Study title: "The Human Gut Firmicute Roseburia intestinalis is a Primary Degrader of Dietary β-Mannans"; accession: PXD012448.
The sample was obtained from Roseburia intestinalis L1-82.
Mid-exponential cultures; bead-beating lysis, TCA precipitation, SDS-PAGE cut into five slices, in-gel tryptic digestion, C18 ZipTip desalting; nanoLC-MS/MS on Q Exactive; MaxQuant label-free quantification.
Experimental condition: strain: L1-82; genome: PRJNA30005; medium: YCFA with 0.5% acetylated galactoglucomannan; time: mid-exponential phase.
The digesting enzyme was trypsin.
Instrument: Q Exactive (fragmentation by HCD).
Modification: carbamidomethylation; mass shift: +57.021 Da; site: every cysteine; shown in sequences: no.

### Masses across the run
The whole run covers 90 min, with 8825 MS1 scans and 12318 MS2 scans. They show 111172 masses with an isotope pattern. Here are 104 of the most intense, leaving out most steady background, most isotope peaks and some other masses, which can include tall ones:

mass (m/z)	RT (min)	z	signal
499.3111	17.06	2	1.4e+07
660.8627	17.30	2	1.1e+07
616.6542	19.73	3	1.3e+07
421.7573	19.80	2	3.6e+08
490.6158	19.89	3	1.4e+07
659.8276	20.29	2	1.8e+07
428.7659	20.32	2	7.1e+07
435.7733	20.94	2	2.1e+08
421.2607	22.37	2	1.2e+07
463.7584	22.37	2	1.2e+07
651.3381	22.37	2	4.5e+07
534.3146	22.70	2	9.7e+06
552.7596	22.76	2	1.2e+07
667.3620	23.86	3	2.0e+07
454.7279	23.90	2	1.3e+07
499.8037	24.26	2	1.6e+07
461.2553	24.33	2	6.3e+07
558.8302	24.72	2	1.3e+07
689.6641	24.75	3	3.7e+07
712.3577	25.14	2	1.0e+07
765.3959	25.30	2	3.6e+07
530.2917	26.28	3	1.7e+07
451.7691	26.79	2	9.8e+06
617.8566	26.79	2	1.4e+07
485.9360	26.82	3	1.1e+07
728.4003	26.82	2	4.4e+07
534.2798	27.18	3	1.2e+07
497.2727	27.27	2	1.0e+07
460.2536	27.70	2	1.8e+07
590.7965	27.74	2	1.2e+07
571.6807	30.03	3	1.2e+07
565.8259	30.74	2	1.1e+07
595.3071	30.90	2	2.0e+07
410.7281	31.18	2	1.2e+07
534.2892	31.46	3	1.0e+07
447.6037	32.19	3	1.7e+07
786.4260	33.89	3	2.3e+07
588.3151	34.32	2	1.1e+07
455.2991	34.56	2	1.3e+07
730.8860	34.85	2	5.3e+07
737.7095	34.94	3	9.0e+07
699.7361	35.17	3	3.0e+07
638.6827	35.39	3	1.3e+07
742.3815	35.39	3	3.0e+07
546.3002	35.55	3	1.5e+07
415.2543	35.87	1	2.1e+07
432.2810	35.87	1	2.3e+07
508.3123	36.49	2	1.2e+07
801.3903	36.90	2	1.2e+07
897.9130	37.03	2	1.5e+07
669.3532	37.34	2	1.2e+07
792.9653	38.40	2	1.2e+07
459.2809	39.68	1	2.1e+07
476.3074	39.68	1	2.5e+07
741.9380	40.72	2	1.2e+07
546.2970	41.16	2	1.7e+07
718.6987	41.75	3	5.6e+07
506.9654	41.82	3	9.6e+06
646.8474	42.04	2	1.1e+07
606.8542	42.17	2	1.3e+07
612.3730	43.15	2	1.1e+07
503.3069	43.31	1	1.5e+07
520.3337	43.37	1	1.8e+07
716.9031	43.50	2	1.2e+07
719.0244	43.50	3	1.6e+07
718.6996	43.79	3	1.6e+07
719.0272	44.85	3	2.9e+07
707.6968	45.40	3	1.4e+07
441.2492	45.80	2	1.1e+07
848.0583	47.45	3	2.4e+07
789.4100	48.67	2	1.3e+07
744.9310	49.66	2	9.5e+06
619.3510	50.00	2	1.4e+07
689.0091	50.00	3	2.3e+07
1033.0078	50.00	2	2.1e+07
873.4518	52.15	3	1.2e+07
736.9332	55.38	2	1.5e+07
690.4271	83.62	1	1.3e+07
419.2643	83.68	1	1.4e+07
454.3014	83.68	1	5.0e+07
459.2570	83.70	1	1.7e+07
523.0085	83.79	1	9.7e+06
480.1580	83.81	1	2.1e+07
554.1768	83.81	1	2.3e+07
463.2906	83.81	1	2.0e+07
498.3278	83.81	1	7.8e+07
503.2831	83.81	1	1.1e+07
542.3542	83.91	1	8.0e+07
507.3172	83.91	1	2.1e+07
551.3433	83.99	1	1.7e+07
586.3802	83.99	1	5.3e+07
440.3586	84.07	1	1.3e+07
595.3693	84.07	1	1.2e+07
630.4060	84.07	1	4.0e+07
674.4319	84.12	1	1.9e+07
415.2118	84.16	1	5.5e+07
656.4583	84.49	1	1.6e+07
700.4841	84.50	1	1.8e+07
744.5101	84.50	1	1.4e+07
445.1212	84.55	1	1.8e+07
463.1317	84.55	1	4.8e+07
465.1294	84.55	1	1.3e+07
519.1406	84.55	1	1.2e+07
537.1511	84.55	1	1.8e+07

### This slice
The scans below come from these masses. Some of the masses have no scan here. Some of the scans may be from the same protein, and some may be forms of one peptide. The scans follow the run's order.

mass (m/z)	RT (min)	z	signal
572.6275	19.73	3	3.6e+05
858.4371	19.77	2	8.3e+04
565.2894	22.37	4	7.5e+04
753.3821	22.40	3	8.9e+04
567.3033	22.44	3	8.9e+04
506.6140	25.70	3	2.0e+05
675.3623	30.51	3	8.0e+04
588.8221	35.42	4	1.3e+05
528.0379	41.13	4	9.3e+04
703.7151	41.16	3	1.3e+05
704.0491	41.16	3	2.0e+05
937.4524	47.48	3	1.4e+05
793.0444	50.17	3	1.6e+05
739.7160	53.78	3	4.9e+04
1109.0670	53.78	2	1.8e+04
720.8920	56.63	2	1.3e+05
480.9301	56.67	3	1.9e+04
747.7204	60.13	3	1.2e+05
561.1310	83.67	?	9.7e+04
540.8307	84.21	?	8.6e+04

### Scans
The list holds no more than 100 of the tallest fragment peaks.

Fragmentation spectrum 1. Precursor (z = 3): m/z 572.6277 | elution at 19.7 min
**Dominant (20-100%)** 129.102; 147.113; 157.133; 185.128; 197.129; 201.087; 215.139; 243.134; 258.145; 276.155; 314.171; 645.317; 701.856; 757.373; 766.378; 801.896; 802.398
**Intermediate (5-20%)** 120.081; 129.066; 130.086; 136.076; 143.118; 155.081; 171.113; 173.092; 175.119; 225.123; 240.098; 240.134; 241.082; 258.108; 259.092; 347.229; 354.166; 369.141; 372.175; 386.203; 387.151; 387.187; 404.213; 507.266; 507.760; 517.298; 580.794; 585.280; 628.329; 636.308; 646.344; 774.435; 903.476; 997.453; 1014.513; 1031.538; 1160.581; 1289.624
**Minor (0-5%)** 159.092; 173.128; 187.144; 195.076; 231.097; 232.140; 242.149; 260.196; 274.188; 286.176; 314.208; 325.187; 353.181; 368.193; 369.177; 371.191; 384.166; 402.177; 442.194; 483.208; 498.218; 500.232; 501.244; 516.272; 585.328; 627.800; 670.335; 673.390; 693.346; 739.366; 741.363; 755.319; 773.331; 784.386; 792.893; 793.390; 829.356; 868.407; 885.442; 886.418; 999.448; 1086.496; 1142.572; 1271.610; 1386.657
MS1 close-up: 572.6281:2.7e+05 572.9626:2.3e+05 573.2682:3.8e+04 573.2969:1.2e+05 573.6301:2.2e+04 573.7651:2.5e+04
Peptide call: LAELEEQEKELQEK, secure
Source protein: Serine--tRNA ligase (serS, C7G6M6)
Marked peaks: y1-H2O at 129.102, y1-NH3 at 130.086, y1 at 147.113, a2 at 157.133, int AE-CO at 173.092, b2 at 185.128, int AE at 201.087, int EL-CO at 215.139, int EL-H2O at 225.123, int EE-CO at 231.097, int EQ-H2O at 240.098, int EE-H2O at 241.082, int LQ at 242.149, int EL at 243.134, int EQ at 258.108, y2-H2O at 258.145, int EE at 259.092, y2 at 276.155, a3 at 286.176, b3 at 314.171, int ELQ-H2O at 353.181, int ELE-H2O at 354.166, int EEQ-H2O at 369.141, int ELQ at 371.191, int ELE at 372.175, y3-H2O at 386.203, int EEQ at 387.151, y3-NH3 at 387.187, y3 at 404.213, int LEEQ at 500.232, y8-H2O++ at 507.266, y8-NH3++ at 507.760, y8++ at 516.272, y4 at 517.298, y9++ at 580.794, y5-H2O at 628.329, y10-H2O++ at 636.308, y10++ at 645.317, y5 at 646.344, y11-NH3++ at 693.346, y11++ at 701.856, y12-H2O++ at 757.373, y12++ at 766.378, y6 at 774.435, y13-H2O++ at 792.893, y13-NH3++ at 793.390, y13++ at 801.896, y13++ iso1 at 802.398, y7 at 903.476, y8-NH3 at 1014.513, y8 at 1031.538, y9-H2O at 1142.572, y9 at 1160.581, y10-H2O at 1271.610, y10 at 1289.624

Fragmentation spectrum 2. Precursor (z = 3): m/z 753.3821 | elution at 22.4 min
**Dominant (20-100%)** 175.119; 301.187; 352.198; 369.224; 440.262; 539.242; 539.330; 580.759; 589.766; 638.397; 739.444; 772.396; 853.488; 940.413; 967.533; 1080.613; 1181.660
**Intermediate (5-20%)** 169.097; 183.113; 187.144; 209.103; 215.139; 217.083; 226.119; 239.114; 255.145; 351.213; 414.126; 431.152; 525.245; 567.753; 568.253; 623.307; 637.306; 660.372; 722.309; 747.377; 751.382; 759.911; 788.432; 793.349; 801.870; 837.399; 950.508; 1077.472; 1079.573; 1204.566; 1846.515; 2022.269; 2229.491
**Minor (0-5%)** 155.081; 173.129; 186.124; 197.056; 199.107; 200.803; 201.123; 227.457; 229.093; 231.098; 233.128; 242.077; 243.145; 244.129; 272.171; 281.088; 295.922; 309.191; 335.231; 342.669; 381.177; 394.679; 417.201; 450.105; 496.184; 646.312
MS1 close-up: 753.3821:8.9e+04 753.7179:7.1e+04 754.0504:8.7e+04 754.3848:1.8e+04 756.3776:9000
Peptide call: GSDGNKYFAHTLNNTVVAPPR, secure
Source protein: Serine--tRNA ligase (serS, C7G6M6)
Marked peaks: int AP at 169.097, int TV-CO at 173.129, y1 at 175.119, int TV-H2O at 183.113, int TL-CO at 187.144, int TV at 201.123, int AH at 209.103, int TL at 215.139, int NN at 229.093, int HT at 239.114, b3-H2O at 242.077, int NK at 243.145, y2-NH3 at 255.145, y2 at 272.171, y3-H2O at 351.213, y3-NH3 at 352.198, y3 at 369.224, b5-NH3 at 414.126, b5 at 431.152, y4 at 440.262, b10++ at 539.242, y5 at 539.330, b11-H2O++ at 580.759, b11++ at 589.766, b12-H2O++ at 637.306, y6 at 638.397, b12++ at 646.312, b7 at 722.309, y7 at 739.444, precursor-H2O+++ at 747.377, y14-H2O++ at 759.911, b15-H2O++ at 801.870, y8 at 853.488, b9 at 940.413, y9-NH3 at 950.508, y9 at 967.533, b10 at 1077.472, y10 at 1080.613, y11 at 1181.660

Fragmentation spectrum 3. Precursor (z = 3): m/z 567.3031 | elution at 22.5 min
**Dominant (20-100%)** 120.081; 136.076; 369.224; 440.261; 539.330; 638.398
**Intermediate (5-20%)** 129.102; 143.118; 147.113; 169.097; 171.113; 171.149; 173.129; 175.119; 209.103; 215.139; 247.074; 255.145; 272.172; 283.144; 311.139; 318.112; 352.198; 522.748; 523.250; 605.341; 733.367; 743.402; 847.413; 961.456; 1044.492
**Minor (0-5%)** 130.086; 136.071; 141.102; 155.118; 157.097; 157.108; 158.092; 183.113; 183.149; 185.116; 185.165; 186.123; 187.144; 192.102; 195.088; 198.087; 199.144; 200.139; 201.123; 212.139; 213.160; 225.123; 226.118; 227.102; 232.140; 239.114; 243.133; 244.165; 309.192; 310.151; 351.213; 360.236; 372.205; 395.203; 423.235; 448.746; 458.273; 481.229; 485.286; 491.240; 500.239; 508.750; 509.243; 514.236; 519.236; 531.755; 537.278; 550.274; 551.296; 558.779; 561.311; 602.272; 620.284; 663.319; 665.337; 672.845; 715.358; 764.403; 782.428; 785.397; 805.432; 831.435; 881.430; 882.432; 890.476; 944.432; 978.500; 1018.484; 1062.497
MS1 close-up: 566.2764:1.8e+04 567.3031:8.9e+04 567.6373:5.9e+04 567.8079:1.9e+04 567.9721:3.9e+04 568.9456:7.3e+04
Relative to scan 2, this peptide measures about 558.24 Da lighter. Recurring here: that scan's y1, y2, y3, y4, y5 and y6. Moved by the same mass: scan 2's b10 to 519.236 (b4 here).
Peptide call: YFAHTLNNTVVAPPR, secure
Source protein: Serine--tRNA ligase (serS, C7G6M6)
Marked peaks: immonium F at 120.081, immonium Y at 136.076, int AP-CO at 141.102, int VA-CO at 143.118, y1-H2O at 157.108, y1-NH3 at 158.092, int AP at 169.097, int VA at 171.113, int VV-CO at 171.149, int TV-CO at 173.129, y1 at 175.119, int TV-H2O at 183.113, y3++ at 185.116, int TL-CO at 187.144, int VV at 199.144, int TV at 201.123, int AH at 209.103, int TL at 215.139, int HT at 239.114, y2-NH3 at 255.145, y2 at 272.172, a2 at 283.144, int AHT at 310.151, b2 at 311.139, y3-H2O at 351.213, y3-NH3 at 352.198, y3 at 369.224, y4-NH3 at 423.235, y4 at 440.261, b8++ at 481.229, a4 at 491.240, b4 at 519.236, b9-H2O++ at 522.748, b9-H2O++ iso1 at 523.250, b9++ at 531.755, y5 at 539.330, b5-H2O at 602.272, b5 at 620.284, y6 at 638.398, b6-H2O at 715.358, b6 at 733.367, b7 at 847.413, b8-NH3 at 944.432, b8 at 961.456, b9-H2O at 1044.492, b9 at 1062.497
Probable co-eluting peptide: RSTIFPQFVGHTIAVHDGRK (4+), giving y1 at 147.113, y3 at 360.236, b4 at 458.273, b5 at 605.341, y7 at 782.428

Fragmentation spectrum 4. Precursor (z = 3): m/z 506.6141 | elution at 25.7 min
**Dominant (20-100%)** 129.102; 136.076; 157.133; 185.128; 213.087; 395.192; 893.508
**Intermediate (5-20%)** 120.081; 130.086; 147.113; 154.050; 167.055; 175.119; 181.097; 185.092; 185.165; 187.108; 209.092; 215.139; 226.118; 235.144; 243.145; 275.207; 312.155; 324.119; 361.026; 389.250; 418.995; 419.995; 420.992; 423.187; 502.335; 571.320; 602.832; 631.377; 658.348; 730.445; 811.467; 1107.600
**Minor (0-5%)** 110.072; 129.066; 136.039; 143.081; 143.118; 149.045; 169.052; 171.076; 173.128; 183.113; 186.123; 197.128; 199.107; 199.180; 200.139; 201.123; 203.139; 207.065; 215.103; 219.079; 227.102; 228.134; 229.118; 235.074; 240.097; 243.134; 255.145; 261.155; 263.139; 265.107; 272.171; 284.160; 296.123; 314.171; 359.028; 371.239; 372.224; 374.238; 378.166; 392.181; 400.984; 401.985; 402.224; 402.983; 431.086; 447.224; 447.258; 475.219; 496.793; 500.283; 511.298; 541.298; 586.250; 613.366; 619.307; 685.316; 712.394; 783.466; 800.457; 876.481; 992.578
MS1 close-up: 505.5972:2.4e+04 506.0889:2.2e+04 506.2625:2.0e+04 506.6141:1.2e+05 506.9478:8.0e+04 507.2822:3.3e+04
Peptide call: AIEPDVYVELNKK, secure
Source protein: 3-dehydroquinate dehydratase (aroD, C7G8S5)
Marked peaks: y1-H2O at 129.102, y1-NH3 at 130.086, immonium Y at 136.076, y1 at 147.113, a2 at 157.133, int PD-CO at 185.092, b2 at 185.128, int DV-CO at 187.108, int EP-CO at 199.107, int LN-CO at 200.139, int VE-CO at 201.123, int EP-H2O at 209.092, int PD at 213.087, int DV at 215.103, int IE-CO at 215.139, int EP at 227.102, int LN at 228.134, int VE at 229.118, int VY-CO at 235.144, int IE at 243.134, int NK at 243.145, int VY at 263.139, y2 at 275.207, int PDV at 312.155, b3 at 314.171, y3-H2O at 371.239, y3-NH3 at 372.224, int DVY at 378.166, y3 at 389.250, int YVE at 392.181, y10+++ at 402.224, y7++ at 447.258, int PDVY at 475.219, y8++ at 496.793, y4 at 502.335, y10++ at 602.832, y5-H2O at 613.366, y5 at 631.377, y11-H2O++ at 658.348, y6 at 730.445, y7-NH3 at 876.481, y7 at 893.508, y8 at 992.578, y9 at 1107.600

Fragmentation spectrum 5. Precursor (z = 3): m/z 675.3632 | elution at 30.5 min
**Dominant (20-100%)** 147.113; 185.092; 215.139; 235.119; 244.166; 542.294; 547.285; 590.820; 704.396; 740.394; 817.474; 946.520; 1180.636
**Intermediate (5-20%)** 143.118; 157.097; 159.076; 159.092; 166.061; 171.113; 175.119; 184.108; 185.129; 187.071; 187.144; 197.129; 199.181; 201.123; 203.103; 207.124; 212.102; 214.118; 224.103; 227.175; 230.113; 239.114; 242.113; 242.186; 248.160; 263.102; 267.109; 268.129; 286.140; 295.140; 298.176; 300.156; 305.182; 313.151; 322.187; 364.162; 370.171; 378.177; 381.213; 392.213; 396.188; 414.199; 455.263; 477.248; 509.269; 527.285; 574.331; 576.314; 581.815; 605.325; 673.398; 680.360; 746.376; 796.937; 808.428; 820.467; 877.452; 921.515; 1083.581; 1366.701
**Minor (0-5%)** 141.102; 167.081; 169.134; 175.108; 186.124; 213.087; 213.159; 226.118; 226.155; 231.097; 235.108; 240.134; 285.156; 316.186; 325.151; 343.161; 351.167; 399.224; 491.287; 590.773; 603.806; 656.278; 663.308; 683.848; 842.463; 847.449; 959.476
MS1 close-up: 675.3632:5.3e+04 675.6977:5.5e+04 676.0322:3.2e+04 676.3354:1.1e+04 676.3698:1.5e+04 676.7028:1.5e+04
Peptide call: AGTTTIIADPHEIVNVSGTK, secure
Source protein: Adenine deaminase (adeC, A0AAQ2U9L2)
Marked peaks: y1 at 147.113, b3-H2O at 212.102, b3 at 230.113, y2 at 248.160, int TTI-H2O at 298.176, int IAD at 300.156, y3 at 305.182, b4-H2O at 313.151, int TTI at 316.186, int PHE at 364.162, y4 at 392.213, b5-H2O at 414.199, int PHEI at 477.248, y5 at 491.287, b6-H2O at 527.285, y10++ at 542.294, int PHEIV at 576.314, y11-H2O++ at 581.815, y11++ at 590.820, y6 at 605.325, y13++ at 683.848, y7 at 704.396, y14++ at 740.394, y15++ at 796.937, b16-NH3++ at 808.428, y8 at 817.474, y9 at 946.520, y10 at 1083.581, y11 at 1180.636, y13 at 1366.701

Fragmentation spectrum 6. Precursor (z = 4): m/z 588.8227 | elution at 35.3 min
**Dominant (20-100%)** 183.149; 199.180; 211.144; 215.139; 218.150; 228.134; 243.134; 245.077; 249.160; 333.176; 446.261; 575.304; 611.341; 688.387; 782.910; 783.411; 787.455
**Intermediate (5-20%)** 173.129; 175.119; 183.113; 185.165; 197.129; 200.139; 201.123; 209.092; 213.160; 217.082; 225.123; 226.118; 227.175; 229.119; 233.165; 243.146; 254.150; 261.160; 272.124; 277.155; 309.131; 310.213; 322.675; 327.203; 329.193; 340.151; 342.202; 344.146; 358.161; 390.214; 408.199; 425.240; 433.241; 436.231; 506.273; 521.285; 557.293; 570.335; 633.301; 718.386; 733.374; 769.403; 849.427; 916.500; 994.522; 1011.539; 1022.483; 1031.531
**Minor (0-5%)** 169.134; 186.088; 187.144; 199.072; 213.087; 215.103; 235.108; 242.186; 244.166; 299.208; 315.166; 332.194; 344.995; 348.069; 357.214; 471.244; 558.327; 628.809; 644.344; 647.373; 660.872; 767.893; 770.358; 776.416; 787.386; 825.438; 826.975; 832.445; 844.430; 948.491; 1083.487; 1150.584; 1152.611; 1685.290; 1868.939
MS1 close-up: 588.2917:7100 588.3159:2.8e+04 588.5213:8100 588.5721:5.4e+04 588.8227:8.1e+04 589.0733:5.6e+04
Peptide call: NKFQDHKLPLVDEVIELDAK with an M+1 precursor, secure
Source protein: Serine--tRNA ligase (serS, C7G6M6)
Marked peaks: y2-H2O at 200.139, y2-NH3 at 201.123, y2 at 218.150, b2-NH3 at 226.118, b2 at 243.146, int PLV at 310.213, y3-H2O at 315.166, y3 at 333.176, int ELD-H2O at 340.151, int EVI at 342.202, int VDE at 344.146, int ELD at 358.161, b3 at 390.214, int PLVD at 425.240, y4 at 446.261, int EVIE at 471.244, b8++ at 506.273, y5-H2O at 557.293, y5 at 575.304, b10++ at 611.341, b5 at 633.301, b11++ at 660.872, y6 at 688.387, b12++ at 718.386, b6 at 770.358, b13++ at 782.910, b13++ iso1 at 783.411, y7 at 787.455, b14++ at 832.445, y8 at 916.500, b8 at 1011.539, y9 at 1031.531

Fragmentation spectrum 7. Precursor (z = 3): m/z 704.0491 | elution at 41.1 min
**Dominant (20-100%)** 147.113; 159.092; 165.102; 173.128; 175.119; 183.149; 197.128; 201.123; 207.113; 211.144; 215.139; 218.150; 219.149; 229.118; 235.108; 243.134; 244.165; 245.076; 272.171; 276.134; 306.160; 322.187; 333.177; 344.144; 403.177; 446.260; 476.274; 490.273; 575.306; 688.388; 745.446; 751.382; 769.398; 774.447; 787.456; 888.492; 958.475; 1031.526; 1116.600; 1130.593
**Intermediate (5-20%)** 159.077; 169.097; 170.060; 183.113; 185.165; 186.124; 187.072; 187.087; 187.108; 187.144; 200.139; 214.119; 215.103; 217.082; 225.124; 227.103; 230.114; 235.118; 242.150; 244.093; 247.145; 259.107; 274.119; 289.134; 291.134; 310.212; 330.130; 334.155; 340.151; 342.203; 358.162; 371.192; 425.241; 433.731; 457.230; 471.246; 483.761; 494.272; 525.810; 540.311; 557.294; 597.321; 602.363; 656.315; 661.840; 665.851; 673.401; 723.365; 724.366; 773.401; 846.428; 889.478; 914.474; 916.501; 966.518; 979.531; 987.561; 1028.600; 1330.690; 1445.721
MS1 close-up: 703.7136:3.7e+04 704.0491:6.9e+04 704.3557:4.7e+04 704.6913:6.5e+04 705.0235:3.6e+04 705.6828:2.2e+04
Peptide call: FQDHKLPLVDEVIELDAK with an M+1 precursor, secure
Source protein: Serine--tRNA ligase (serS, C7G6M6)
Marked peaks: y1 at 147.113, y2-H2O at 200.139, y2-NH3 at 201.123, y2 at 218.150, b2-NH3 at 259.107, b2 at 276.134, int PLV at 310.212, y3 at 333.177, int ELD-H2O at 340.151, int EVI at 342.203, int VDE at 344.144, int ELD at 358.162, int PLVD at 425.241, b7++ at 433.731, y4 at 446.260, int LVDE at 457.230, int EVIE at 471.246, b8++ at 490.273, int DHKL at 494.272, y5-H2O at 557.294, y5 at 575.306, b10++ at 597.321, b5 at 656.315, b11++ at 661.840, y6 at 688.388, b6-H2O at 751.382, b6 at 769.398, y7 at 787.456, y8 at 916.501, b8 at 979.531, y9 at 1031.526, y10 at 1130.593

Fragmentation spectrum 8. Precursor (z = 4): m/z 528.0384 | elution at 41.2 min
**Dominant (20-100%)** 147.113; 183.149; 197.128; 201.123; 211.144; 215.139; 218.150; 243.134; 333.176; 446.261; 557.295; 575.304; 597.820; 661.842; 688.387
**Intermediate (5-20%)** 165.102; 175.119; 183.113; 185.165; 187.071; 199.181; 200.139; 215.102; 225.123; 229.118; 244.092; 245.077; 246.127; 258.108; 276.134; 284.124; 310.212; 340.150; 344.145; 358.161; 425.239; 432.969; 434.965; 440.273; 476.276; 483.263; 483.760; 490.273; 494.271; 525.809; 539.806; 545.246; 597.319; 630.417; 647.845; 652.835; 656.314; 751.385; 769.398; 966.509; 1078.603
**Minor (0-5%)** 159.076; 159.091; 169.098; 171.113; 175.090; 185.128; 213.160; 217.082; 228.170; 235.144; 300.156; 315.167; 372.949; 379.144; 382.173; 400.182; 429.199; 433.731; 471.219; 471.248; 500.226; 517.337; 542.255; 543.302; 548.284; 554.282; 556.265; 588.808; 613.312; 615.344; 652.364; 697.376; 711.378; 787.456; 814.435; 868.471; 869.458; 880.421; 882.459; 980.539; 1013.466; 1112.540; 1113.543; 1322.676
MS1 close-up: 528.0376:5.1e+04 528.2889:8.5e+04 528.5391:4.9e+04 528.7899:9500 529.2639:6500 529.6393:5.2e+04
Peptide call: FQDHKLPLVDEVIELDAK, secure
Source protein: Serine--tRNA ligase (serS, C7G6M6)
Marked peaks: y1 at 147.113, int DA-CO at 159.076, int LP-CO at 183.149, int LV-CO at 185.165, int DA at 187.071, y2-H2O at 200.139, y2-NH3 at 201.123, int LP at 211.144, int LV at 213.160, int VD at 215.102, int IE-CO at 215.139, int DE-CO at 217.082, y2 at 218.150, int IE-H2O at 225.123, int EV at 229.118, int IE at 243.134, int QD at 244.092, int DE at 245.077, b2 at 276.134, int LDA at 300.156, int PLV at 310.212, y3-H2O at 315.167, y3 at 333.176, int ELD-H2O at 340.150, int VDE at 344.145, int ELD at 358.161, int PLVD at 425.239, int ELDA at 429.199, b7++ at 433.731, y4 at 446.261, int EVIE at 471.248, b8++ at 490.273, int DHKL at 494.271, b9++ at 539.806, int PLVDE at 554.282, y5-H2O at 557.295, y5 at 575.304, b10-NH3++ at 588.808, b10++ at 597.319, b10++ iso1 at 597.820, b11-H2O++ at 652.835, b5 at 656.314, b11++ at 661.842, y6 at 688.387, b12++ at 711.378, b6-H2O at 751.385, b6 at 769.398, y7 at 787.456, b9 at 1078.603, b11 at 1322.676

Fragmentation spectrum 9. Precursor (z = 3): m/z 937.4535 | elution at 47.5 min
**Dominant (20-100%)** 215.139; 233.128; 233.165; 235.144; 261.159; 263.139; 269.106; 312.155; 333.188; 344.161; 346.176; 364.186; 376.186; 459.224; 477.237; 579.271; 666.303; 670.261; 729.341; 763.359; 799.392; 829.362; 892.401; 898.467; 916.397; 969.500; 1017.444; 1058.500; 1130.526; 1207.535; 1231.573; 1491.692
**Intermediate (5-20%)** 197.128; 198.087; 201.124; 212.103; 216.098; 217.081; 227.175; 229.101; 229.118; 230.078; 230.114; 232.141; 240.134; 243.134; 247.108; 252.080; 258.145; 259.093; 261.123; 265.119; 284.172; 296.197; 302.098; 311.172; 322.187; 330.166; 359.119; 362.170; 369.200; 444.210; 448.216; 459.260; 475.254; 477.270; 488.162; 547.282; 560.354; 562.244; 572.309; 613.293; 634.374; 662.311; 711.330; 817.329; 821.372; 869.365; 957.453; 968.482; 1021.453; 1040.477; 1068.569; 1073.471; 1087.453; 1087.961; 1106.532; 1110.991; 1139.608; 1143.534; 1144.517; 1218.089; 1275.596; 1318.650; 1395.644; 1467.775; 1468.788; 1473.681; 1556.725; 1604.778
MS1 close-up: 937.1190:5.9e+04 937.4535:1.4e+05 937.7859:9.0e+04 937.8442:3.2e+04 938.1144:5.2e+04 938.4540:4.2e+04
Peptide call: FIDTINDEEKLPYTLTSYSPCFR with an M+1 precursor, probable; or FIDTIN(+0.98)DEEKLPYTLTSYSPCFR, outside chance
The 1 Da shift has two readings: isotope or deamidation.
Source protein: Serine--tRNA ligase (serS, C7G6M6)
Marked peaks for the leading candidate: a2 at 233.165, b2 at 261.159, int IDT-H2O at 312.155, y2 at 322.187, int IDT at 330.166, int PYT-H2O at 344.161, int NDE at 359.119, int PYT at 362.170, b3 at 376.186, int DTIN at 444.210, b4-H2O at 459.224, int LPYT at 475.254, b4 at 477.237, int NDEE at 488.162, y4-NH3 at 562.244, b5-H2O at 572.309, y4 at 579.271, y5 at 666.303, y6 at 829.362, y7 at 916.397, y8 at 1017.444, y9 at 1130.526, y10 at 1231.573, b11 at 1318.650, y12-H2O at 1473.681, y12 at 1491.692, y13 at 1604.778

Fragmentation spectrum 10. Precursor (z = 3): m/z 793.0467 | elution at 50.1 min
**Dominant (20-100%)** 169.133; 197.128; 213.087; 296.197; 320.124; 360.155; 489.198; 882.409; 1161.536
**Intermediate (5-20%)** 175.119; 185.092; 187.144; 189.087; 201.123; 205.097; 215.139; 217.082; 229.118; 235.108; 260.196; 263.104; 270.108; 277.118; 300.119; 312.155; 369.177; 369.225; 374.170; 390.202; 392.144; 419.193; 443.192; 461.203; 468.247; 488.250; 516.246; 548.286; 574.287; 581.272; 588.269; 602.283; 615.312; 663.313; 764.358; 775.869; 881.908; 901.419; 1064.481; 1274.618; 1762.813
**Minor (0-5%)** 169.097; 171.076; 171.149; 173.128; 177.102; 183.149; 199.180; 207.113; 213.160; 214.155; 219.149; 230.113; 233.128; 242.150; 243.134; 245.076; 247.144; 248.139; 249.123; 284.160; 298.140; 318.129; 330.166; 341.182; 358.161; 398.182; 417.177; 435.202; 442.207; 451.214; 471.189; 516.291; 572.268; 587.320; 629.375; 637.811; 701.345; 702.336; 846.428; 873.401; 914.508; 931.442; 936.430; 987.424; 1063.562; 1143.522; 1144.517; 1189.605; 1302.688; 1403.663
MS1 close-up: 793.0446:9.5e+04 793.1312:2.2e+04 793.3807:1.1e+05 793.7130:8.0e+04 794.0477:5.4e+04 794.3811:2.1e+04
Peptide call: FGDPVVPDFEIPYHTDIMER, secure
Source protein: Serine--tRNA ligase (serS, C7G6M6)
Marked peaks: y1 at 175.119, a2 at 177.102, b2 at 205.097, int GDP at 270.108, int PVV at 296.197, int DPV at 312.155, b3 at 320.124, int TDI at 330.166, int PDF at 360.155, int GDPV at 369.177, y6-NH3++ at 374.170, int FEI at 390.202, int DFE at 392.144, int PYH at 398.182, b4 at 417.177, y3 at 435.202, y7-H2O++ at 442.207, y7++ at 451.214, int TDIM at 461.203, a5 at 488.250, int PDFE at 489.198, b5 at 516.246, y4 at 548.286, y9-H2O++ at 572.268, y9++ at 581.272, a6 at 587.320, int PDFEI at 602.283, b6 at 615.312, y10++ at 637.811, y5 at 663.313, y11++ at 702.336, y6 at 764.358, y12++ at 775.869, y14-NH3++ at 873.401, y14++ at 881.908, y14++ iso1 at 882.409, y7 at 901.419, y15++ at 931.442, y8 at 1064.481, y9-H2O at 1143.522, y9-NH3 at 1144.517, y9 at 1161.536, y10 at 1274.618, y11 at 1403.663, y14 at 1762.813

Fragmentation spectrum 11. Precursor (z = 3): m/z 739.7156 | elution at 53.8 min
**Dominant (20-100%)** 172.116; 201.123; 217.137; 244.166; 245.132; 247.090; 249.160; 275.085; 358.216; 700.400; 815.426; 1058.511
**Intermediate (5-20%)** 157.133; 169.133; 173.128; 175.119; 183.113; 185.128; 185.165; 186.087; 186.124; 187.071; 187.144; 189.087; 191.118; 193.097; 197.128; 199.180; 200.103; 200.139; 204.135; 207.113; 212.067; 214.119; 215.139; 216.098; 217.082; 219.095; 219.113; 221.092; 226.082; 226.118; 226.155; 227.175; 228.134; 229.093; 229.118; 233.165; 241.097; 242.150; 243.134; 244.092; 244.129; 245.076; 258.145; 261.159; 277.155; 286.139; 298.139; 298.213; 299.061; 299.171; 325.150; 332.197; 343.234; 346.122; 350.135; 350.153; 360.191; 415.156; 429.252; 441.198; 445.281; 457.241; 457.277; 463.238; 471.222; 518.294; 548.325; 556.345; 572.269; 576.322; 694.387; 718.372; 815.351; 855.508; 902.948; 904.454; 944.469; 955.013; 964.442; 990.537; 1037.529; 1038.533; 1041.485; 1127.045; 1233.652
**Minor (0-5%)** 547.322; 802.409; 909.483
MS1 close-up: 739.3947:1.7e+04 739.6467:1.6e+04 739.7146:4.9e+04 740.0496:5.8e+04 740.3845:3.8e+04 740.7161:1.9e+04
Peptide call: MLIAFLENNLNEDGSVNVPK, secure
Source protein: Serine--tRNA ligase (serS, C7G6M6)
Marked peaks: a2 at 217.137, int GSV-H2O at 226.118, y2-H2O at 226.155, int GSV at 244.129, y2 at 244.166, b2 at 245.132, int LIA at 298.213, int IAF at 332.197, y3 at 343.234, b3 at 358.216, b4 at 429.252, int LIAF at 445.281, y4 at 457.277, int LENN at 471.222, a5 at 548.325, y5 at 556.345, b5 at 576.322, y7 at 700.400, y8 at 815.426, y9 at 944.469, y10-NH3 at 1041.485, y10 at 1058.511

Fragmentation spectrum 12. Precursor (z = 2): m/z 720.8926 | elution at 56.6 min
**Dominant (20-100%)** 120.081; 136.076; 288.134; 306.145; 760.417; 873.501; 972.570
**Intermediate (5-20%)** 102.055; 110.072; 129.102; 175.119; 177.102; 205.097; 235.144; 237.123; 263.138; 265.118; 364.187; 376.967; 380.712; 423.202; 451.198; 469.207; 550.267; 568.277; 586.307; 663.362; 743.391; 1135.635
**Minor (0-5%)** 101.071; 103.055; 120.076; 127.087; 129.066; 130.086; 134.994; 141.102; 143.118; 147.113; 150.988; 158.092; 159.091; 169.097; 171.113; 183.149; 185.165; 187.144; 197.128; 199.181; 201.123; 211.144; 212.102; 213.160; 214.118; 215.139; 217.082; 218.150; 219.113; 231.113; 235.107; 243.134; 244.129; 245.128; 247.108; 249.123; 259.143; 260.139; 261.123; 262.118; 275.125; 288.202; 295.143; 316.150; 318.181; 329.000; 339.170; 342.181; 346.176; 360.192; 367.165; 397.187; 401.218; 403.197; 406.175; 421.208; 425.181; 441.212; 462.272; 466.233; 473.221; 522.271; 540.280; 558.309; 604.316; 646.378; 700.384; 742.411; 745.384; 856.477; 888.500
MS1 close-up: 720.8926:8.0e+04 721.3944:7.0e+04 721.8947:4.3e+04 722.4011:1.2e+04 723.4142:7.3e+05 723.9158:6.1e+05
Peptide call: GFTYVIPPFMIR, secure
Source protein: Serine--tRNA ligase (serS, C7G6M6)
Marked peaks: immonium F at 120.081, immonium Y at 136.076, y1-NH3 at 158.092, y1 at 175.119, a2 at 177.102, int IP-CO at 183.149, int VI-CO at 185.165, b2 at 205.097, int IP at 211.144, int VI at 213.160, int FT-H2O at 231.113, int YV-CO at 235.144, int TY-CO at 237.123, int PF at 245.128, int TY-H2O at 247.108, int FT at 249.123, int YV at 263.138, int TY at 265.118, b3-H2O at 288.134, y2 at 288.202, b3 at 306.145, int PPF at 342.181, int TYV-H2O at 346.176, int TYV at 364.187, y6++ at 380.712, a4 at 441.212, b4-H2O at 451.198, b4 at 469.207, int PPFM at 473.221, a5 at 540.280, b5-H2O at 550.267, b5 at 568.277, int PPFMI at 586.307, y5 at 663.362, y6-NH3 at 743.391, y6 at 760.417, y7-NH3 at 856.477, y7 at 873.501, y8 at 972.570, y9 at 1135.635

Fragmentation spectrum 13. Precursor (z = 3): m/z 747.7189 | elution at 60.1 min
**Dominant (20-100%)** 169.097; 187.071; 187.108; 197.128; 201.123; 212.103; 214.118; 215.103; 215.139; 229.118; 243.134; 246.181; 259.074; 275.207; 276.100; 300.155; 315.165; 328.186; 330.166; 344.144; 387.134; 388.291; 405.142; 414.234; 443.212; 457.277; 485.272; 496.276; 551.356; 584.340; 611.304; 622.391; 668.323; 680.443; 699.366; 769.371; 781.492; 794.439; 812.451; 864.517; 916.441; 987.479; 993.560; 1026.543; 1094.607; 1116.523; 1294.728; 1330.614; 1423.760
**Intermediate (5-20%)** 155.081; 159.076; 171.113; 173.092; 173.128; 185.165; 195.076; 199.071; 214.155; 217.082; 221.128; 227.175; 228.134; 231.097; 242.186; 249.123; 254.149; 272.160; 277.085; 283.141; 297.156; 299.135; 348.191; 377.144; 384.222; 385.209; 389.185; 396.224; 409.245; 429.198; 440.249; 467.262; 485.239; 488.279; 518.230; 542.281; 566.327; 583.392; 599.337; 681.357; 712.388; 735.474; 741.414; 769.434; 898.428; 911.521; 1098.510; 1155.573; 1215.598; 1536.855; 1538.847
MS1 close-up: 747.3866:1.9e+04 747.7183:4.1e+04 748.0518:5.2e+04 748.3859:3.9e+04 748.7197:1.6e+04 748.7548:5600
Peptide call: AAATGLVDLVDVEAFTGDSYVK, secure
Source protein: 3-dehydroquinate dehydratase (aroD, C7G8S5)
Marked peaks: b3 at 214.118, y2 at 246.181, int TGL-H2O at 254.149, int TGL at 272.160, b4-H2O at 297.156, b4 at 315.165, int LVD at 328.186, int DVE at 344.144, int GLVD at 385.209, y3 at 409.245, int DLVD at 443.212, a6 at 457.277, b6-H2O at 467.262, y9-H2O++ at 485.239, b6 at 485.272, y4 at 496.276, b7-H2O at 566.327, b7 at 584.340, y5 at 611.304, y6 at 668.323, b8-H2O at 681.357, b8 at 699.366, y7 at 769.371, b9-H2O at 794.439, b9 at 812.451, y8-H2O at 898.428, b10 at 911.521, y8 at 916.441, y9 at 987.479, b11 at 1026.543, y10-H2O at 1098.510, y10 at 1116.523, y11 at 1215.598, y12 at 1330.614
Probable co-eluting peptide: ADLEM(+15.99)QIESLTEELAYLKK (3+), giving b2 at 187.071, y2 at 275.207, b3 at 300.155, y3 at 388.291, b4 at 429.198, y4 at 551.356, y5 at 622.391, y6 at 735.474, y7 at 864.517, y8 at 993.560, y9 at 1094.607, y11 at 1294.728, y12 at 1423.760, y13 at 1536.855

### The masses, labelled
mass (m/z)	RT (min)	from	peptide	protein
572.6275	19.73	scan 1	LAELEEQEKELQEK	serS
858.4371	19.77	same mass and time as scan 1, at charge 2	LAELEEQEKELQEK	serS
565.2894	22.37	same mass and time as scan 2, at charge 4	GSDGNKYFAHTLNNTVVAPPR	serS
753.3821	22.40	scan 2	GSDGNKYFAHTLNNTVVAPPR	serS
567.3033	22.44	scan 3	YFAHTLNNTVVAPPR	serS
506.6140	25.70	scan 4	AIEPDVYVELNKK	aroD
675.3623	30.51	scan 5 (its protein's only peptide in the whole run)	AGTTTIIADPHEIVNVSGTK	adeC (rests on one peptide)
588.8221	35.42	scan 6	NKFQDHKLPLVDEVIELDAK with an M+1 precursor	serS
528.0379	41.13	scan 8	FQDHKLPLVDEVIELDAK	serS
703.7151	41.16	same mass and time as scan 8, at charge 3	FQDHKLPLVDEVIELDAK	serS
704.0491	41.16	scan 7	FQDHKLPLVDEVIELDAK with an M+1 precursor	serS
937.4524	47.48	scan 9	FIDTINDEEKLPYTLTSYSPCFR with an M+1 precursor	serS
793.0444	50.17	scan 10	FGDPVVPDFEIPYHTDIMER	serS
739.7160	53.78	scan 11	MLIAFLENNLNEDGSVNVPK	serS
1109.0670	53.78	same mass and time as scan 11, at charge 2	MLIAFLENNLNEDGSVNVPK	serS
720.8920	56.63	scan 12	GFTYVIPPFMIR	serS
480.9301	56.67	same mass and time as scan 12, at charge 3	GFTYVIPPFMIR	serS
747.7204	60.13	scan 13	AAATGLVDLVDVEAFTGDSYVK	aroD
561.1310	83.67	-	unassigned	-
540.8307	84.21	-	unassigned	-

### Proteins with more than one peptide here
- Scans 1, 2, 3, 6, 7, 8, 9, 10, 11 and 12: 9 peptides of Serine--tRNA ligase (serS, C7G6M6). These scans cover residues 20-39, 87-100, 131-150, 193-204, 243-265 and 373-413 of its 429 residues.
- Scans 4 and 13: 2 peptides of 3-dehydroquinate dehydratase (aroD, C7G8S5). These scans cover residues 92-126 of its 254 residues.